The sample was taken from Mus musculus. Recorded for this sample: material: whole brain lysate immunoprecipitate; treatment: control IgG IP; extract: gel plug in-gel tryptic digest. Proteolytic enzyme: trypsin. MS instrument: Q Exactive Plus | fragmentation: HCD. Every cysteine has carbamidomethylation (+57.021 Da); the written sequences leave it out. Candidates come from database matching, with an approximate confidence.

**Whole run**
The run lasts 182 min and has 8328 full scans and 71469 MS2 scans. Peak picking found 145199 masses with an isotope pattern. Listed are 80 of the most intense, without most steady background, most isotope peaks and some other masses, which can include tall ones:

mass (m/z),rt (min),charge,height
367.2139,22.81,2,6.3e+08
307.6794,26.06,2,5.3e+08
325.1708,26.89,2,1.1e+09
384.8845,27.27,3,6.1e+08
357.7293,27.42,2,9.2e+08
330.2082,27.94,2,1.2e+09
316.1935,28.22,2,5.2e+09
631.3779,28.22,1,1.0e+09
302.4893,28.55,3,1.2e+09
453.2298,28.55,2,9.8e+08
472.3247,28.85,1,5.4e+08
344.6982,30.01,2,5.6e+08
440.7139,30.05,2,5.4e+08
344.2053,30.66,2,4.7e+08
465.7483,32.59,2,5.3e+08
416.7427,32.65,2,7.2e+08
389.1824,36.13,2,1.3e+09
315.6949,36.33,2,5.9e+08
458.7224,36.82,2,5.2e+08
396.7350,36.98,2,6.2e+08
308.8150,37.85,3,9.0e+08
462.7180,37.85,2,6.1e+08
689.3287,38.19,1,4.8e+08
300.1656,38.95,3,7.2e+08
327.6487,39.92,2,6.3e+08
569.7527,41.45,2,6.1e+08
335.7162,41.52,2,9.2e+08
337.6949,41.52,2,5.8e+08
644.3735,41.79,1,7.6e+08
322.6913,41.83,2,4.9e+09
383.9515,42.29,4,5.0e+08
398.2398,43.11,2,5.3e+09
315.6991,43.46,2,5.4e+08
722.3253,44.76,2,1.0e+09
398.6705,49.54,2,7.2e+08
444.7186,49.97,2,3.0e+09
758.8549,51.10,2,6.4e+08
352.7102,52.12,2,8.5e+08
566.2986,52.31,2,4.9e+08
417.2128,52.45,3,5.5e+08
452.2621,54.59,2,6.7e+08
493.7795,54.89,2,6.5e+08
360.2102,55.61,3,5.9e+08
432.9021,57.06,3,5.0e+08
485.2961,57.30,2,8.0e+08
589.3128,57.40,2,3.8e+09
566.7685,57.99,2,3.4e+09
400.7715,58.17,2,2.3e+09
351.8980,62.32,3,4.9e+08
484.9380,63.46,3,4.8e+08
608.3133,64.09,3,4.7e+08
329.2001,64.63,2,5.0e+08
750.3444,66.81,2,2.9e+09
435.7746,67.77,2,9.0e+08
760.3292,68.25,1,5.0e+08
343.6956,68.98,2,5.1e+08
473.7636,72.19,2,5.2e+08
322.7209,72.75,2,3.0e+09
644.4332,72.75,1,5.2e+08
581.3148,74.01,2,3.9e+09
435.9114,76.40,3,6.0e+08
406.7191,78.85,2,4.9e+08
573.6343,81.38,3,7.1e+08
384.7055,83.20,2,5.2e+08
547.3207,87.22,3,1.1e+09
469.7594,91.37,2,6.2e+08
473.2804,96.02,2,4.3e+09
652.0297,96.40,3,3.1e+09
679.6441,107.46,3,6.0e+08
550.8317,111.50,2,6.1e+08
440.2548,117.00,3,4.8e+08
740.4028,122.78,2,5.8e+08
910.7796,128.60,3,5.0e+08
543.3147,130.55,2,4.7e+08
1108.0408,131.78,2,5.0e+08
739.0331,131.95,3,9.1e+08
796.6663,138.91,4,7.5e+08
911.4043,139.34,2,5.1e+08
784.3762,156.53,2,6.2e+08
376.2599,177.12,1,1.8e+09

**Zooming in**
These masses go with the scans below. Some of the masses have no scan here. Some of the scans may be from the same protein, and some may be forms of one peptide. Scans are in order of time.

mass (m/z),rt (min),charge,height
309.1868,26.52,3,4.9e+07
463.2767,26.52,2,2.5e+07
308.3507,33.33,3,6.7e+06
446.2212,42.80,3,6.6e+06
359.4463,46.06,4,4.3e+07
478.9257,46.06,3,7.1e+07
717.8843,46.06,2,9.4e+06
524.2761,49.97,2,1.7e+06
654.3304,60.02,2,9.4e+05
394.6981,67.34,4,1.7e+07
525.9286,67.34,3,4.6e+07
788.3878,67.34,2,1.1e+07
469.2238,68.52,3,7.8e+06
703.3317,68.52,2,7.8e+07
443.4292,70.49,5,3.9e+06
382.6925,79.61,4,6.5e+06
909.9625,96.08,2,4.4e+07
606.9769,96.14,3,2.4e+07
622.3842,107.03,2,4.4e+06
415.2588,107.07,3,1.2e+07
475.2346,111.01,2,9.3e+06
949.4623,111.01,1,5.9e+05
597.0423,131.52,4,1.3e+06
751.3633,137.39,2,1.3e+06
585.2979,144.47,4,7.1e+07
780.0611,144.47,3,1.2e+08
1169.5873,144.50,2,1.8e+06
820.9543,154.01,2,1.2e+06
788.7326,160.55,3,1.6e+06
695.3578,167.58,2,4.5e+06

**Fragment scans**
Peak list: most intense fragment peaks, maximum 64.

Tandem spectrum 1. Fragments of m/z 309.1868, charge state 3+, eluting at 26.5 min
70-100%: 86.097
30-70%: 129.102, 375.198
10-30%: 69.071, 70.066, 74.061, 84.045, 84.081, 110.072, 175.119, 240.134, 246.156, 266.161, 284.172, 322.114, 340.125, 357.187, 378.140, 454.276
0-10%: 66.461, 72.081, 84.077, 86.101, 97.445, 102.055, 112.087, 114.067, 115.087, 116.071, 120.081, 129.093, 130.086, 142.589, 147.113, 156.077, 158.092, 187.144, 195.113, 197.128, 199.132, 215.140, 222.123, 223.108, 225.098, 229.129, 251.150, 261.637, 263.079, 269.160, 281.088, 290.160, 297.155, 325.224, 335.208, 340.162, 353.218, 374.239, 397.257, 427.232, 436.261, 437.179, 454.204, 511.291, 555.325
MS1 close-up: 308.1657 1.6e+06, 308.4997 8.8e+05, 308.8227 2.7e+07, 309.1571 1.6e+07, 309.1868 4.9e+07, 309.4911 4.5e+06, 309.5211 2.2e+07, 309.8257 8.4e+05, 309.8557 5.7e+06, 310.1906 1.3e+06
Peptide: EKLTGLHK
Confidence in the match: firm
From: Spectrin beta chain, non-erythrocytic 1 (Sptbn1, Q62261)
Peaks accounted for: y1 = 147.113, y1++ = 74.061, y2 = 284.172, y2++ = 142.589, y3 = 397.257, y3++ = 199.132, y4 = 454.276, y5 = 555.325, y1-H2O = 129.102, y1-NH3 = 130.086, y2-H2O = 266.161, y5-H2O++ = 269.160, b2-H2O = 240.134, b3-H2O = 353.218, b5-H2O = 511.291, a1 = 102.055, imm. E-H2O = 84.045, imm. K-NH3 = 84.081, imm. L/I = 86.097, imm. H = 110.072

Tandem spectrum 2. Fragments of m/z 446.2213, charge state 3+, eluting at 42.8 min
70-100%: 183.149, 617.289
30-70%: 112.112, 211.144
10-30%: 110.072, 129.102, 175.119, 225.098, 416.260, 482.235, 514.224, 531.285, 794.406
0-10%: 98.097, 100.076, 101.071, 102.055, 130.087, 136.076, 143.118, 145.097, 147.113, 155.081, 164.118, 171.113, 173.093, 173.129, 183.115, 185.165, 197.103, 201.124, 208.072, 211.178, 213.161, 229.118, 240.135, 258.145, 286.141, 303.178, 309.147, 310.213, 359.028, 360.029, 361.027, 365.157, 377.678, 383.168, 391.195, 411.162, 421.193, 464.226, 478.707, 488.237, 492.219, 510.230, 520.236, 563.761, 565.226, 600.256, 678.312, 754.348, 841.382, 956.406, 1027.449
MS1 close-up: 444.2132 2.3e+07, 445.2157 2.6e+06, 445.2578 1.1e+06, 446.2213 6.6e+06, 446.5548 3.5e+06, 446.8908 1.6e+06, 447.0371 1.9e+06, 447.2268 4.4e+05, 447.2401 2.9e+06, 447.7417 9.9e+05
Peptide: (+26.02)-ALVADSHPESER
Confidence in the match: fair
From: Spectrin beta chain, non-erythrocytic 1 (Sptbn1, Q62261), if the peptide is right
Peaks accounted for: y1 = 175.119, y3 = 391.195, y4 = 520.236, y5 = 617.289, y5++ = 309.147, y6 = 754.348, y6++ = 377.678, y7 = 841.382, y7++ = 421.193, y8 = 956.406, y8++ = 478.707, y9 = 1027.449, y9++ = 514.224, y10++ = 563.761, b2 = 211.144, b3 = 310.213, y5-NH3 = 600.256, a2 = 183.149, internal VA-CO = 143.118, internal VA = 171.113, internal LV-CO = 185.165, internal SH-CO = 197.103, internal LV = 213.161, internal SH = 225.098, internal VAD = 286.141, internal ADSH = 411.162, imm. E = 102.055, imm. H = 110.072

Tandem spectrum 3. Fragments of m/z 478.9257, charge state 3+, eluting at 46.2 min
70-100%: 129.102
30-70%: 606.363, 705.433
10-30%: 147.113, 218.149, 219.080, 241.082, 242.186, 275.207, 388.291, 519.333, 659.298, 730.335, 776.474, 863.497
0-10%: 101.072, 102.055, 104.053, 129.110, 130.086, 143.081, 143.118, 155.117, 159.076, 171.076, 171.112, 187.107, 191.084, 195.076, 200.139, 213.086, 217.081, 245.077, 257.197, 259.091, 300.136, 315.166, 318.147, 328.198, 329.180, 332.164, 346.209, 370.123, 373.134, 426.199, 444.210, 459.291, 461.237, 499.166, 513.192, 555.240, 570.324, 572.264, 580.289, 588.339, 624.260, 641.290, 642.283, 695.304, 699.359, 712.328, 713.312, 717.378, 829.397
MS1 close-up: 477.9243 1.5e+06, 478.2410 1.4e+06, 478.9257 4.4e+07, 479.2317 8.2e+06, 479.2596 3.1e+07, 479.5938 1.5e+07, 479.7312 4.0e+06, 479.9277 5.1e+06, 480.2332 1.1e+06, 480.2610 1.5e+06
Peptide: AKDEQSAVSMLKK
Confidence in the match: firm
From: Spectrin beta chain, non-erythrocytic 1 (Sptbn1, Q62261)
Peaks accounted for: y1 = 147.113, y2 = 275.207, y3 = 388.291, y4 = 519.333, y5 = 606.363, y6 = 705.433, y7 = 776.474, y8 = 863.497, b2 = 200.139, b3 = 315.166, b4 = 444.210, b5 = 572.264, b6 = 659.298, b7 = 730.335, b8 = 829.397, y1-H2O = 129.102, y1-NH3 = 130.086, y2-H2O = 257.197, b4-H2O = 426.199, b5-NH3 = 555.240, b6-H2O = 641.290, b7-H2O = 712.328, b7-NH3 = 713.312, internal AV-CO = 143.118, internal SA = 159.076, internal AV = 171.112, internal VS = 187.107, internal SM-CO = 191.084, internal DE-CO = 217.081, internal SM = 219.080, internal LK = 242.186, internal DE = 245.077, internal VSM-H2O = 300.136, internal VSM = 318.147, internal SML = 332.164, internal DEQ = 373.134, imm. Q = 101.072, imm. E = 102.055, imm. M = 104.053

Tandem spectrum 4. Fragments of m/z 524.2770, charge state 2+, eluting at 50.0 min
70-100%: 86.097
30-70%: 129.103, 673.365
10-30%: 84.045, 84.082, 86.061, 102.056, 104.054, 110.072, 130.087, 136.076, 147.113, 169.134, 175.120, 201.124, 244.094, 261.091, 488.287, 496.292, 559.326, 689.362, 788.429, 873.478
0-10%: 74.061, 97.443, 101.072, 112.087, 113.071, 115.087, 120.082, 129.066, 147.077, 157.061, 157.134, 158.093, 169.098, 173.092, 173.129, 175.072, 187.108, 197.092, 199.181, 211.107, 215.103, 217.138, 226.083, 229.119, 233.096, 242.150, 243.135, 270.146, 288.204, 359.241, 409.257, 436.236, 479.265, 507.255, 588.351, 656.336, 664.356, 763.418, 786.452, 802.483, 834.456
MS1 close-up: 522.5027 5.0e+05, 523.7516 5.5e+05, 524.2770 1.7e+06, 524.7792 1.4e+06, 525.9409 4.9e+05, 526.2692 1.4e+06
Peptide: SSSLNAEAIR
Confidence in the match: firm
From: Spectrin beta chain, non-erythrocytic 1 (Sptbn1, Q62261)
Peaks accounted for: y1 = 175.120, y2 = 288.204, y3 = 359.241, y4 = 488.287, y5 = 559.326, y6 = 673.365, y7 = 786.452, y8 = 873.478, b2 = 175.072, y1-NH3 = 158.093, y6-NH3 = 656.336, b2-H2O = 157.061, b3-H2O = 244.094, a2 = 147.077, imm. E-H2O = 84.045, imm. L/I = 86.097, imm. E = 102.056, imm. R-NH3 = 112.087

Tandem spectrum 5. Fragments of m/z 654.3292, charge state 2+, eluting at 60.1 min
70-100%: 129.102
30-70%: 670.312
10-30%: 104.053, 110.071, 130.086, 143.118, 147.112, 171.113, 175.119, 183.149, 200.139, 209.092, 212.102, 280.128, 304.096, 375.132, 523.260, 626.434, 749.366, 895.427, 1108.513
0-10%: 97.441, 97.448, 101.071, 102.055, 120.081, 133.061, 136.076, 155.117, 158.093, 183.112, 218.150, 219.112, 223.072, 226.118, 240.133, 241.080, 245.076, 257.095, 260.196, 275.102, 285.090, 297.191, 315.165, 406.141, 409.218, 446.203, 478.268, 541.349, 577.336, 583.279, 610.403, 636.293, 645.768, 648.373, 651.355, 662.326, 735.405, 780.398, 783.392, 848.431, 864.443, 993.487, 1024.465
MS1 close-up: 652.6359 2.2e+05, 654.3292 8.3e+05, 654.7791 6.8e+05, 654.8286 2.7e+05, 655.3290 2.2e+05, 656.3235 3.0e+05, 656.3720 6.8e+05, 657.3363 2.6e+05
Compared with scan 3, the neutral mass is about 127.11 Da lighter. Shared peaks include that scan's b2, b3 and y1.
Peptide: AKDEQ(+0.98)SAVSMLK
Confidence in the match: firm
From: Spectrin beta chain, non-erythrocytic 1 (Sptbn1, Q62261)
Peaks accounted for: y1 = 147.112, y2 = 260.196, y4 = 478.268, y5 = 577.336, y6 = 648.373, y7 = 735.405, y8 = 864.443, y9 = 993.487, y10 = 1108.513, b2 = 200.139, b3 = 315.165, y1-H2O = 129.102, y1-NH3 = 130.086, b2-NH3 = 183.112, imm. E = 102.055, imm. M = 104.053

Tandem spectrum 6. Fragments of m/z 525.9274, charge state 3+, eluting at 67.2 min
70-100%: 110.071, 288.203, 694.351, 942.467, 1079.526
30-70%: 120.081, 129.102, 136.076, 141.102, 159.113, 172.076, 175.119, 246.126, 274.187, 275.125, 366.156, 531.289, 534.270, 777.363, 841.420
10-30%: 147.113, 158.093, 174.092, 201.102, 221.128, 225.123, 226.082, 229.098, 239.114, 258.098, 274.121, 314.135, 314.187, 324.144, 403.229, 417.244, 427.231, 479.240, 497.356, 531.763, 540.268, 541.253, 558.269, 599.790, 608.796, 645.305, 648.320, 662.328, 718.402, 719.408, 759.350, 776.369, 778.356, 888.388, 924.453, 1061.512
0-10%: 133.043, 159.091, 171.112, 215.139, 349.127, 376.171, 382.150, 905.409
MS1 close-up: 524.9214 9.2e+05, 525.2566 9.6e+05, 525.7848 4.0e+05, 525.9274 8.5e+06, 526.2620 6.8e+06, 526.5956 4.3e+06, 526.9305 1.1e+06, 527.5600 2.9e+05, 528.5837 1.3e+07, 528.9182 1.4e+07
Peptide: (+42.01)-KQQMLENQMEVR
Confidence in the match: good
From: Spectrin beta chain, non-erythrocytic 1 (Sptbn1, Q62261)
Peaks accounted for: y1 = 175.119, y2 = 274.187, y3 = 403.229, y4 = 534.270, y5 = 662.328, y6 = 776.369, y7 = 905.409, b1 = 171.112, b3 = 427.231, b4 = 558.269, y1-NH3 = 158.093, y5-NH3 = 645.305, y6-NH3 = 759.350, y7-NH3 = 888.388

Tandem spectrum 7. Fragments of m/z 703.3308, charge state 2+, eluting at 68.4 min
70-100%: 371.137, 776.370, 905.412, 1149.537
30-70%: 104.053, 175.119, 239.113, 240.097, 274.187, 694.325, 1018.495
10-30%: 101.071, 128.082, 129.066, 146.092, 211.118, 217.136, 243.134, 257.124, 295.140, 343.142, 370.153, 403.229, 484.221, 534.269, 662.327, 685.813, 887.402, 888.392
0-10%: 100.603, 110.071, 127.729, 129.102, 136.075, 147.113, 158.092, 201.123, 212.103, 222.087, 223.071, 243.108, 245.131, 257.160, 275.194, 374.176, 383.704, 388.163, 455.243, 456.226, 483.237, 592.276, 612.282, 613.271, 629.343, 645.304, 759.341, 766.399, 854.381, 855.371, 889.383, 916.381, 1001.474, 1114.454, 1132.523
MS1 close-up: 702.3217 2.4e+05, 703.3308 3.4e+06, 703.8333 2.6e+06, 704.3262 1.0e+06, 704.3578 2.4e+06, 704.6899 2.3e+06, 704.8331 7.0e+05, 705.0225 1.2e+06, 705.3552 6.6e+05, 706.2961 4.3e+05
Against scan 6, this peptide measures about 170.11 Da lighter. Shared peaks include scan 6's y1, y2, y3, y4, y5, y6 and y7. Shifted by that mass: scan 6's b3 to 257.124 (b2 here), b4 to 388.163 (b3 here).
Peptide: QQMLENQMEVR
Confidence in the match: firm
From: Spectrin beta chain, non-erythrocytic 1 (Sptbn1, Q62261)
Peaks accounted for: y1 = 175.119, y2 = 274.187, y3 = 403.229, y4 = 534.269, y5 = 662.327, y6 = 776.370, y7 = 905.412, y8 = 1018.495, y9 = 1149.537, b2 = 257.124, b3 = 388.163, y1-NH3 = 158.092, y2-NH3 = 257.160, y5-NH3 = 645.304, y6-NH3 = 759.341, y7-H2O = 887.402, y7-NH3 = 888.392, y8-NH3 = 1001.474, b2-H2O = 239.113, b2-NH3 = 240.097, b3-H2O = 370.153, b3-NH3 = 371.137, b4-H2O = 483.237, b4-NH3 = 484.221, b5-H2O = 612.282, b7-H2O = 854.381, b7-NH3 = 855.371, b9-H2O = 1114.454, a1 = 101.071, precursor-H2O++ = 694.325, internal ML-CO = 217.136, internal NQ = 243.108, internal LE = 243.134, internal ML = 245.131, internal MLE = 374.176, imm. M = 104.053

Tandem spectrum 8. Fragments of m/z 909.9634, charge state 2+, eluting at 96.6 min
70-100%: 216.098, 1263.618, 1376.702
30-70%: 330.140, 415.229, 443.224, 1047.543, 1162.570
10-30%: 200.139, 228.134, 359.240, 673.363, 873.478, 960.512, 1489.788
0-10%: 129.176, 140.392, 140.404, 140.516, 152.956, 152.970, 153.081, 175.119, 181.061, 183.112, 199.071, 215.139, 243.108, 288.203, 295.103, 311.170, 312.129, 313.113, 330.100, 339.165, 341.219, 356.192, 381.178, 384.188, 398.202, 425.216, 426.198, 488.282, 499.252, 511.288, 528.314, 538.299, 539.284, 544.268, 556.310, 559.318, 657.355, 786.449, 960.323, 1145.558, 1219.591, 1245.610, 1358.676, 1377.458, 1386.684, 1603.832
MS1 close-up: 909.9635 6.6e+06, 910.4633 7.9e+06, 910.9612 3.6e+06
Relative to scan 4, the neutral mass is about 771.37 Da heavier. Recurring here: scan 4's y1, y2, y3, y4, y5, y6, y7 and y8.
Peptide: SQNIITDSSSLNAEAIR
Confidence in the match: firm
From: Spectrin beta chain, non-erythrocytic 1 (Sptbn1, Q62261)
Peaks accounted for: y1 = 175.119, y2 = 288.203, y3 = 359.240, y4 = 488.282, y5 = 559.318, y6 = 673.363, y7 = 786.449, y8 = 873.478, y9 = 960.512, y10 = 1047.543, y11 = 1162.570, y12 = 1263.618, y13 = 1376.702, y14 = 1489.788, y15 = 1603.832, b2 = 216.098, b3 = 330.140, b4 = 443.224, b5 = 556.310, b6 = 657.355, y12-H2O = 1245.610, b2-NH3 = 199.071, b3-H2O = 312.129, b3-NH3 = 313.113, b4-H2O = 425.216, b4-NH3 = 426.198, b5-H2O = 538.299, b5-NH3 = 539.284, a4 = 415.229, a5 = 528.314, internal NI-CO = 200.139, internal IT = 215.139, internal NI = 228.134, internal QN = 243.108, internal NII = 341.219, internal QNI = 356.192

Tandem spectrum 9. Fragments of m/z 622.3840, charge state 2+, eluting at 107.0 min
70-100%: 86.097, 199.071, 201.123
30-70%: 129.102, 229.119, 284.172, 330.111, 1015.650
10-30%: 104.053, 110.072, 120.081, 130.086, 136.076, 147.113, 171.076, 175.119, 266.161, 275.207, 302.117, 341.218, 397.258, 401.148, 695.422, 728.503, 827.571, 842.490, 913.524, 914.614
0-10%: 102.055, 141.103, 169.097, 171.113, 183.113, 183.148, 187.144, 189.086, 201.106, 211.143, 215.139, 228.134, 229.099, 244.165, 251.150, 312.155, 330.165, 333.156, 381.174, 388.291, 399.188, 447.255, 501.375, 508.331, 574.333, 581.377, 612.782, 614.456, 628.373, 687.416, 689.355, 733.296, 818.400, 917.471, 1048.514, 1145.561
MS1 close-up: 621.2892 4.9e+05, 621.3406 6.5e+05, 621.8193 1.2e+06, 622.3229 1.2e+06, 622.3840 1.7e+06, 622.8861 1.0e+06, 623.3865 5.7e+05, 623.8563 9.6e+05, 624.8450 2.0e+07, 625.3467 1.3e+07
Peptide: DLTSVNILLKK
Confidence in the match: firm
From: Spectrin beta chain, non-erythrocytic 1 (Sptbn1, Q62261)
Peaks accounted for: y1 = 147.113, y2 = 275.207, y3 = 388.291, y4 = 501.375, y5 = 614.456, y6 = 728.503, y7 = 827.571, y9 = 1015.650, y9++ = 508.331, b2 = 229.119, b3 = 330.165, y1-H2O = 129.102, y1-NH3 = 130.086, b3-H2O = 312.155, b4-H2O = 399.188, a2 = 201.123, internal NIL = 341.218, imm. L/I = 86.097

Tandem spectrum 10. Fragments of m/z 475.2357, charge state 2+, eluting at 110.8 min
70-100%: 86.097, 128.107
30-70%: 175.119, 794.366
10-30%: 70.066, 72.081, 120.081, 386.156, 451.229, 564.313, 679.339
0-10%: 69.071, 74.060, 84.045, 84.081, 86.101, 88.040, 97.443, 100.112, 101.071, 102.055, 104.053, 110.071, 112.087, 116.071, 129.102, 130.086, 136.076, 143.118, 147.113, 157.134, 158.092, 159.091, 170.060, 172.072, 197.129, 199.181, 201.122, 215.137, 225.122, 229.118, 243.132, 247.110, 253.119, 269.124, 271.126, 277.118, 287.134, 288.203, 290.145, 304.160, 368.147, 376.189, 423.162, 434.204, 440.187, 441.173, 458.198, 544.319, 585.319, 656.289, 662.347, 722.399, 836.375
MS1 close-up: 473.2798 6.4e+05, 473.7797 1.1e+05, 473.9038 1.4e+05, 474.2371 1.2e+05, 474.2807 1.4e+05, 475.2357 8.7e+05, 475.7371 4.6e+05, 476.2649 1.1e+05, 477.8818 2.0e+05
Peptide: (+42.01)-IDDIFER
Confidence in the match: good
From: Spectrin beta chain, non-erythrocytic 1 (Sptbn1, Q62261) (or a close relative)
Peaks accounted for: y1 = 175.119, y2 = 304.160, y3 = 451.229, y4 = 564.313, y5 = 679.339, y6 = 794.366, b2 = 271.126, b3 = 386.156, y1-NH3 = 158.092, y2-NH3 = 287.134, y3-NH3 = 434.204, b2-H2O = 253.119, b3-H2O = 368.147, a1 = 128.107, a2 = 243.132, internal DI-CO = 201.122, internal DI = 229.118, internal FE = 277.118, imm. E-H2O = 84.045, imm. L/I = 86.097, imm. D = 88.040, imm. E = 102.055, imm. R-NH3 = 112.087, imm. F = 120.081

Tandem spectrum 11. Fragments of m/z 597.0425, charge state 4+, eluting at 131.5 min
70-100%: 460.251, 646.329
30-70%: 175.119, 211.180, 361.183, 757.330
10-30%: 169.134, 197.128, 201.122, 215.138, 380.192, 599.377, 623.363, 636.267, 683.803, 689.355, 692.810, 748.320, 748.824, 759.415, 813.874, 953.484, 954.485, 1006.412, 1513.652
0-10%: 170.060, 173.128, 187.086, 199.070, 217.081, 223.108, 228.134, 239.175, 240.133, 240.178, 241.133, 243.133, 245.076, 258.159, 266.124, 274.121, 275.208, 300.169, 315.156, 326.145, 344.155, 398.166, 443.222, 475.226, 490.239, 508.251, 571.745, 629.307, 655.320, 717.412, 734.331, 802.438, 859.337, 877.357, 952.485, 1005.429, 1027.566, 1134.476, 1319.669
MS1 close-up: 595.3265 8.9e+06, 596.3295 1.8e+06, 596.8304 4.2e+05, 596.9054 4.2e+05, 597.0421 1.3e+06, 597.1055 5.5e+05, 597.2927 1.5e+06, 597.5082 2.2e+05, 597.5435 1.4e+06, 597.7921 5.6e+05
Peptide: EIHQFN(+0.98)RDVEDEILWVGER
Confidence in the match: good
From: Spectrin beta chain, non-erythrocytic 1 (Sptbn1, Q62261)
Peaks accounted for: y1 = 175.119, y3 = 361.183, y4 = 460.251, y5 = 646.329, y6 = 759.415, b2 = 243.133, b3 = 380.192, b4 = 508.251, b5 = 655.320, b11++ = 692.810, b12 = 1513.652, b12++ = 757.330, b13++ = 813.874, y3-NH3 = 344.155, y4-NH3 = 443.222, y5-NH3 = 629.307, y5-NH3++ = 315.156, b4-H2O = 490.239, b11-H2O++ = 683.803, b12-H2O++ = 748.320, b12-NH3++ = 748.824, a2 = 215.138, internal ED-CO = 217.081, internal ED = 245.076, internal HQ = 266.124, internal LW = 300.169

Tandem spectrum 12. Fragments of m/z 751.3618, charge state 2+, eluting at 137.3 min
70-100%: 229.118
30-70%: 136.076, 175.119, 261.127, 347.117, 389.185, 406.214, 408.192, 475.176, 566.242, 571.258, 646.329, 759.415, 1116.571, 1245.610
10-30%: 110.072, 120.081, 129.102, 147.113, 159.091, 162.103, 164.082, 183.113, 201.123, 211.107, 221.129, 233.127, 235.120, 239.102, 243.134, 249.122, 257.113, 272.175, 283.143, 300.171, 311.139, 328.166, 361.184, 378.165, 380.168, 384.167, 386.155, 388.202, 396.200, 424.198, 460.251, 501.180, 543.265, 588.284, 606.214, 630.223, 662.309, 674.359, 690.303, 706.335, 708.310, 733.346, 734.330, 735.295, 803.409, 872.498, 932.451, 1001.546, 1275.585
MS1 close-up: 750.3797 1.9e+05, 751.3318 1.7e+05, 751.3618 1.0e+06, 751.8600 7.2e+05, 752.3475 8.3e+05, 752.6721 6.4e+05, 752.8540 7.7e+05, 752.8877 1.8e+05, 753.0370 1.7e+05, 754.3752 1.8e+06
Compared with scan 11, the neutral mass is about 883.43 Da lighter. Recurring here: scan 11's y1, y3, y4, y5 and y6. Moved by the same mass: that scan's b12 to 630.223 (b5 here).
Peptide: (+42.01)-DVEDEILWVGER
Confidence in the match: fair
From: Spectrin beta chain, non-erythrocytic 1 (Sptbn1, Q62261), if the peptide is right
Peaks accounted for: y1 = 175.119, y3 = 361.184, y4 = 460.251, y5 = 646.329, y6 = 759.415, y7 = 872.498, y8 = 1001.546, y9 = 1116.571, y10 = 1245.610, b2 = 257.113, b3 = 386.155, b4 = 501.180, b5 = 630.223, b2-H2O = 239.102, a2 = 229.118, imm. W = 159.091

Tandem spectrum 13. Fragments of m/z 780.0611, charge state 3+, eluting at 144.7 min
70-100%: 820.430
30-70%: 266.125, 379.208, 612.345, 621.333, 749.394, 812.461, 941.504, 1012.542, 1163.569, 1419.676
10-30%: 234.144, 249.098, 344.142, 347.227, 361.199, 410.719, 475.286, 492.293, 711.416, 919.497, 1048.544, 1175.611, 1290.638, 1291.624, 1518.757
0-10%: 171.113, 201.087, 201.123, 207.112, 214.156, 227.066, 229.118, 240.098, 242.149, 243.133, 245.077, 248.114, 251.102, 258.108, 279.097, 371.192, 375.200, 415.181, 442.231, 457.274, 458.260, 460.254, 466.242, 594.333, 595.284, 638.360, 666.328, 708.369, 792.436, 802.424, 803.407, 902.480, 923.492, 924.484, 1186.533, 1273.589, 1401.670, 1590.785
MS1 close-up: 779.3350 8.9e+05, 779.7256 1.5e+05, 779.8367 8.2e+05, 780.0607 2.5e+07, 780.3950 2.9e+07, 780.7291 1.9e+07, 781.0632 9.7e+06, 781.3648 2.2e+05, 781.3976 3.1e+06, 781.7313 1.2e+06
Peptide: HQILEQAVEDYAETVHQLSK
Confidence in the match: firm
From: Spectrin beta chain, non-erythrocytic 1 (Sptbn1, Q62261)
Peaks accounted for: y2 = 234.144, y3 = 347.227, y4 = 475.286, y5 = 612.345, y6 = 711.416, y7 = 812.461, y8 = 941.504, y9 = 1012.542, y10 = 1175.611, y11 = 1290.638, y12 = 1419.676, b2 = 266.125, b3 = 379.208, b4 = 492.293, b5 = 621.333, b6 = 749.394, b6++ = 375.200, b7 = 820.430, b7++ = 410.719, b8 = 919.497, b8++ = 460.254, b9 = 1048.544, b10 = 1163.569, y4-H2O = 457.274, y4-NH3 = 458.260, y5-H2O = 594.333, y8-H2O = 923.492, y8-NH3 = 924.484, y12-H2O = 1401.670, b2-H2O = 248.114, b2-NH3 = 249.098, b3-H2O = 361.199, b7-H2O = 802.424, b7-NH3 = 803.407, b8-NH3 = 902.480, a7 = 792.436, internal AV = 171.113, internal AE = 201.087, internal TV = 201.123, internal QI-CO = 214.156, internal ED-H2O = 227.066, internal VE = 229.118, internal EQ-H2O = 240.098, internal QI = 242.149, internal LE = 243.133, internal ED = 245.077, internal DY-CO = 251.102, internal EQ = 258.108, internal DY = 279.097, internal LEQ = 371.192, internal AVED = 415.181, internal LEQA = 442.231, internal TVHQ = 466.242

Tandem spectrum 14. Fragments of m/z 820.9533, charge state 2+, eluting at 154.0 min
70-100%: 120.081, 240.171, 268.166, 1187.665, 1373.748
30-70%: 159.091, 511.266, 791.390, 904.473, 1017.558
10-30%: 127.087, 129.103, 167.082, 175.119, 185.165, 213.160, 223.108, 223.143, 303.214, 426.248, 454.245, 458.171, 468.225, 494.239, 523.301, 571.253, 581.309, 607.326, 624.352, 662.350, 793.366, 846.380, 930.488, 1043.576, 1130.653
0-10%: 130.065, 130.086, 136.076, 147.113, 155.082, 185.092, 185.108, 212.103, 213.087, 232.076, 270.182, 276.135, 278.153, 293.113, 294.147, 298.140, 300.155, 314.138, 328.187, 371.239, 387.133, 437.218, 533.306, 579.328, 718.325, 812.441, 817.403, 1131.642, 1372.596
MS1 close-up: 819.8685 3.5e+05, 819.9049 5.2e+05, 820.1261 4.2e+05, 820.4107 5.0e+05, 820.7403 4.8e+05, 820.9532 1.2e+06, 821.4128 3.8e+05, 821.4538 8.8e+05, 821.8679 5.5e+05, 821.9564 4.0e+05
Peptide: (+26.02)-QLWGLLIEETEKR
Confidence in the match: good
From: Spectrin beta chain, non-erythrocytic 1 (Sptbn1, Q62261)
Peaks accounted for: y1 = 175.119, y2 = 303.214, y4 = 533.306, y5 = 662.350, y6 = 791.390, y7 = 904.473, y8 = 1017.558, y10 = 1187.665, y11 = 1373.748, b1 = 155.082, b2 = 268.166, b3 = 454.245, b4 = 511.266, b5 = 624.352, b3-NH3 = 437.218, b4-NH3 = 494.239, b5-NH3 = 607.326, a1 = 127.087, a2 = 240.171, a3 = 426.248, precursor-NH3++ = 812.441, imm. W = 159.091

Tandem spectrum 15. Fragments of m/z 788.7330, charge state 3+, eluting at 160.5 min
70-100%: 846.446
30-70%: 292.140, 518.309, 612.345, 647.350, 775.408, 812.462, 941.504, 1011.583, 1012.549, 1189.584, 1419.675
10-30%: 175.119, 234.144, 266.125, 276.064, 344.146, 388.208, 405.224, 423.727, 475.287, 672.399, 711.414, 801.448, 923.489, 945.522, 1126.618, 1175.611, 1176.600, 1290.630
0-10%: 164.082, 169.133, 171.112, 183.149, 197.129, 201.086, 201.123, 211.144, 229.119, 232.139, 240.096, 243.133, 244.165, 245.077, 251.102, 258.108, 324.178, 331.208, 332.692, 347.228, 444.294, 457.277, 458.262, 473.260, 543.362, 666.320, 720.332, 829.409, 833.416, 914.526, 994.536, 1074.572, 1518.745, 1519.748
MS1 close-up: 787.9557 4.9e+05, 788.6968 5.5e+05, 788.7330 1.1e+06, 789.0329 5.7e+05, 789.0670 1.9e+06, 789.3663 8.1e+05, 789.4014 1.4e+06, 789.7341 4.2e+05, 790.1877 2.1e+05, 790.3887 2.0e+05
Against scan 13, the neutral mass is about 26.02 Da heavier. Shared peaks include that scan's y5, y6, y7, y8, y9, y10, y11 and y12. Moved by the same mass: scan 13's b2 to 292.140, b3 to 405.224, b4 to 518.309, b5 to 647.350, b6 to 775.408.
Peptide: (+26.02)-HQILEQAVEDYAETVHQLSK
Confidence in the match: good
From: Spectrin beta chain, non-erythrocytic 1 (Sptbn1, Q62261)
Peaks accounted for: y2 = 234.144, y3 = 347.228, y4 = 475.287, y5 = 612.345, y6 = 711.414, y7 = 812.462, y8 = 941.504, y9 = 1012.549, y10 = 1175.611, y11 = 1290.630, y12 = 1419.675, y13 = 1518.745, b1 = 164.082, b2 = 292.140, b3 = 405.224, b4 = 518.309, b5 = 647.350, b5++ = 324.178, b6 = 775.408, b6++ = 388.208, b7 = 846.446, b7++ = 423.727, b8 = 945.522, b8++ = 473.260, b10 = 1189.584, y4-H2O = 457.277, y4-NH3 = 458.262, y8-H2O = 923.489, y9-H2O = 994.536, internal AV = 171.112, internal AE = 201.086, internal TV = 201.123, internal VE = 229.119, internal EQ-H2O = 240.096, internal LE = 243.133, internal ED = 245.077, internal EQ = 258.108, internal HQ = 266.125, internal VED = 344.146, y13 13C = 1519.748

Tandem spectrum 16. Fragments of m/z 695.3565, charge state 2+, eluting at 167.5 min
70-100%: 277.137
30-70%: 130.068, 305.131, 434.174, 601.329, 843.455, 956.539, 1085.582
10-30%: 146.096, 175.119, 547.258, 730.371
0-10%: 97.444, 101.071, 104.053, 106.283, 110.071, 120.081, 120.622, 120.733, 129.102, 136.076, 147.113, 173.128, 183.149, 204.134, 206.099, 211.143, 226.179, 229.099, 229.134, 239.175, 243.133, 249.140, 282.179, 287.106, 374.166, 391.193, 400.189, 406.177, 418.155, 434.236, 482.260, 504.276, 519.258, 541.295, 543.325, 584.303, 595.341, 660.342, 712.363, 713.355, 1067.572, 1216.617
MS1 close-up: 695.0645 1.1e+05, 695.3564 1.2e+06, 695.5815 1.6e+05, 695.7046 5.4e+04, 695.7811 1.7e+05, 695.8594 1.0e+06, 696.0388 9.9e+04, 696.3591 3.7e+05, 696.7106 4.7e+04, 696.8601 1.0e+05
Peptide: (+26.02)-FMELLEPLSER
Confidence in the match: good
From: Spectrin beta chain, non-erythrocytic 1 (Sptbn1, Q62261)
Peaks accounted for: y1 = 175.119, y3 = 391.193, y4 = 504.276, y5 = 601.329, y6 = 730.371, y7 = 843.455, y8 = 956.539, y9 = 1085.582, y10 = 1216.617, b2 = 305.131, b3 = 434.174, b4 = 547.258, b5 = 660.342, y3-NH3 = 374.166, y5-NH3 = 584.303, y6-H2O = 712.363, y9-H2O = 1067.572, a1 = 146.096, a2 = 277.137, a3 = 406.177, internal PL-CO = 183.149, internal PL = 211.143, internal EL = 243.133, imm. M = 104.053, imm. F = 120.081

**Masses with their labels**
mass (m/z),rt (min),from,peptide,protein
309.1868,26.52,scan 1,EKLTGLHK,Sptbn1
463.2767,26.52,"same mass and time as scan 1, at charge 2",EKLTGLHK,Sptbn1
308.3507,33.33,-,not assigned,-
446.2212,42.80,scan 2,(+26.02)-ALVADSHPESER (uncertain),"Sptbn1, if the peptide is right"
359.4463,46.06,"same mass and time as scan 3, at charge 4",AKDEQSAVSMLKK,Sptbn1
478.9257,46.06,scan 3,AKDEQSAVSMLKK,Sptbn1
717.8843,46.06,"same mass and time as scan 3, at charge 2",AKDEQSAVSMLKK,Sptbn1
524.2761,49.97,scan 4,SSSLNAEAIR,Sptbn1
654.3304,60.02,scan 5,AKDEQ(+0.98)SAVSMLK,Sptbn1
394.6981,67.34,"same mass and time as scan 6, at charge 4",(+42.01)-KQQMLENQMEVR,Sptbn1
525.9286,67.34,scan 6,(+42.01)-KQQMLENQMEVR,Sptbn1
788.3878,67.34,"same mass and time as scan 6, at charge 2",(+42.01)-KQQMLENQMEVR,Sptbn1
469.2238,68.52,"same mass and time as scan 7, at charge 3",QQMLENQMEVR,Sptbn1
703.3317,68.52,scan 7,QQMLENQMEVR,Sptbn1
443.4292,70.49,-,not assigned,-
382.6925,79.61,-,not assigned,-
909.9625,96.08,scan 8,SQNIITDSSSLNAEAIR,Sptbn1
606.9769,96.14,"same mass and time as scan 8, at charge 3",SQNIITDSSSLNAEAIR,Sptbn1
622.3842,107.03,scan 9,DLTSVNILLKK,Sptbn1
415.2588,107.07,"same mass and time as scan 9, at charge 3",DLTSVNILLKK,Sptbn1
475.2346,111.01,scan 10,(+42.01)-IDDIFER,Sptbn1 (or a close relative)
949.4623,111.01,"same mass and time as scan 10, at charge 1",(+42.01)-IDDIFER,Sptbn1 (or a close relative)
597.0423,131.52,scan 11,EIHQFN(+0.98)RDVEDEILWVGER,Sptbn1
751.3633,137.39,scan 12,(+42.01)-DVEDEILWVGER (uncertain),"Sptbn1, if the peptide is right"
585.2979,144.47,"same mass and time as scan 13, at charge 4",HQILEQAVEDYAETVHQLSK,Sptbn1
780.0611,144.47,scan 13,HQILEQAVEDYAETVHQLSK,Sptbn1
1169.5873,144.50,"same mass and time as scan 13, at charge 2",HQILEQAVEDYAETVHQLSK,Sptbn1
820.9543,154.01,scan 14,(+26.02)-QLWGLLIEETEKR,Sptbn1
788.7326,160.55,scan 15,(+26.02)-HQILEQAVEDYAETVHQLSK,Sptbn1
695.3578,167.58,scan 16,(+26.02)-FMELLEPLSER,Sptbn1

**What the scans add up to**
- Scans 1, 3, 4, 5, 6, 7, 8, 9, 10, 11, 13, 14, 15 and 16: 13 peptides of Spectrin beta chain, non-erythrocytic 1 (Sptbn1, Q62261). These scans cover residues 1353-1360, 1411-1432, 1467-1477, 1486-1504, 1541-1564, 1572-1584 and 1621-1653 of its 2363 residues. 1 of the peptides could also come from a close relative. Scans 2 and 12 may belong here too.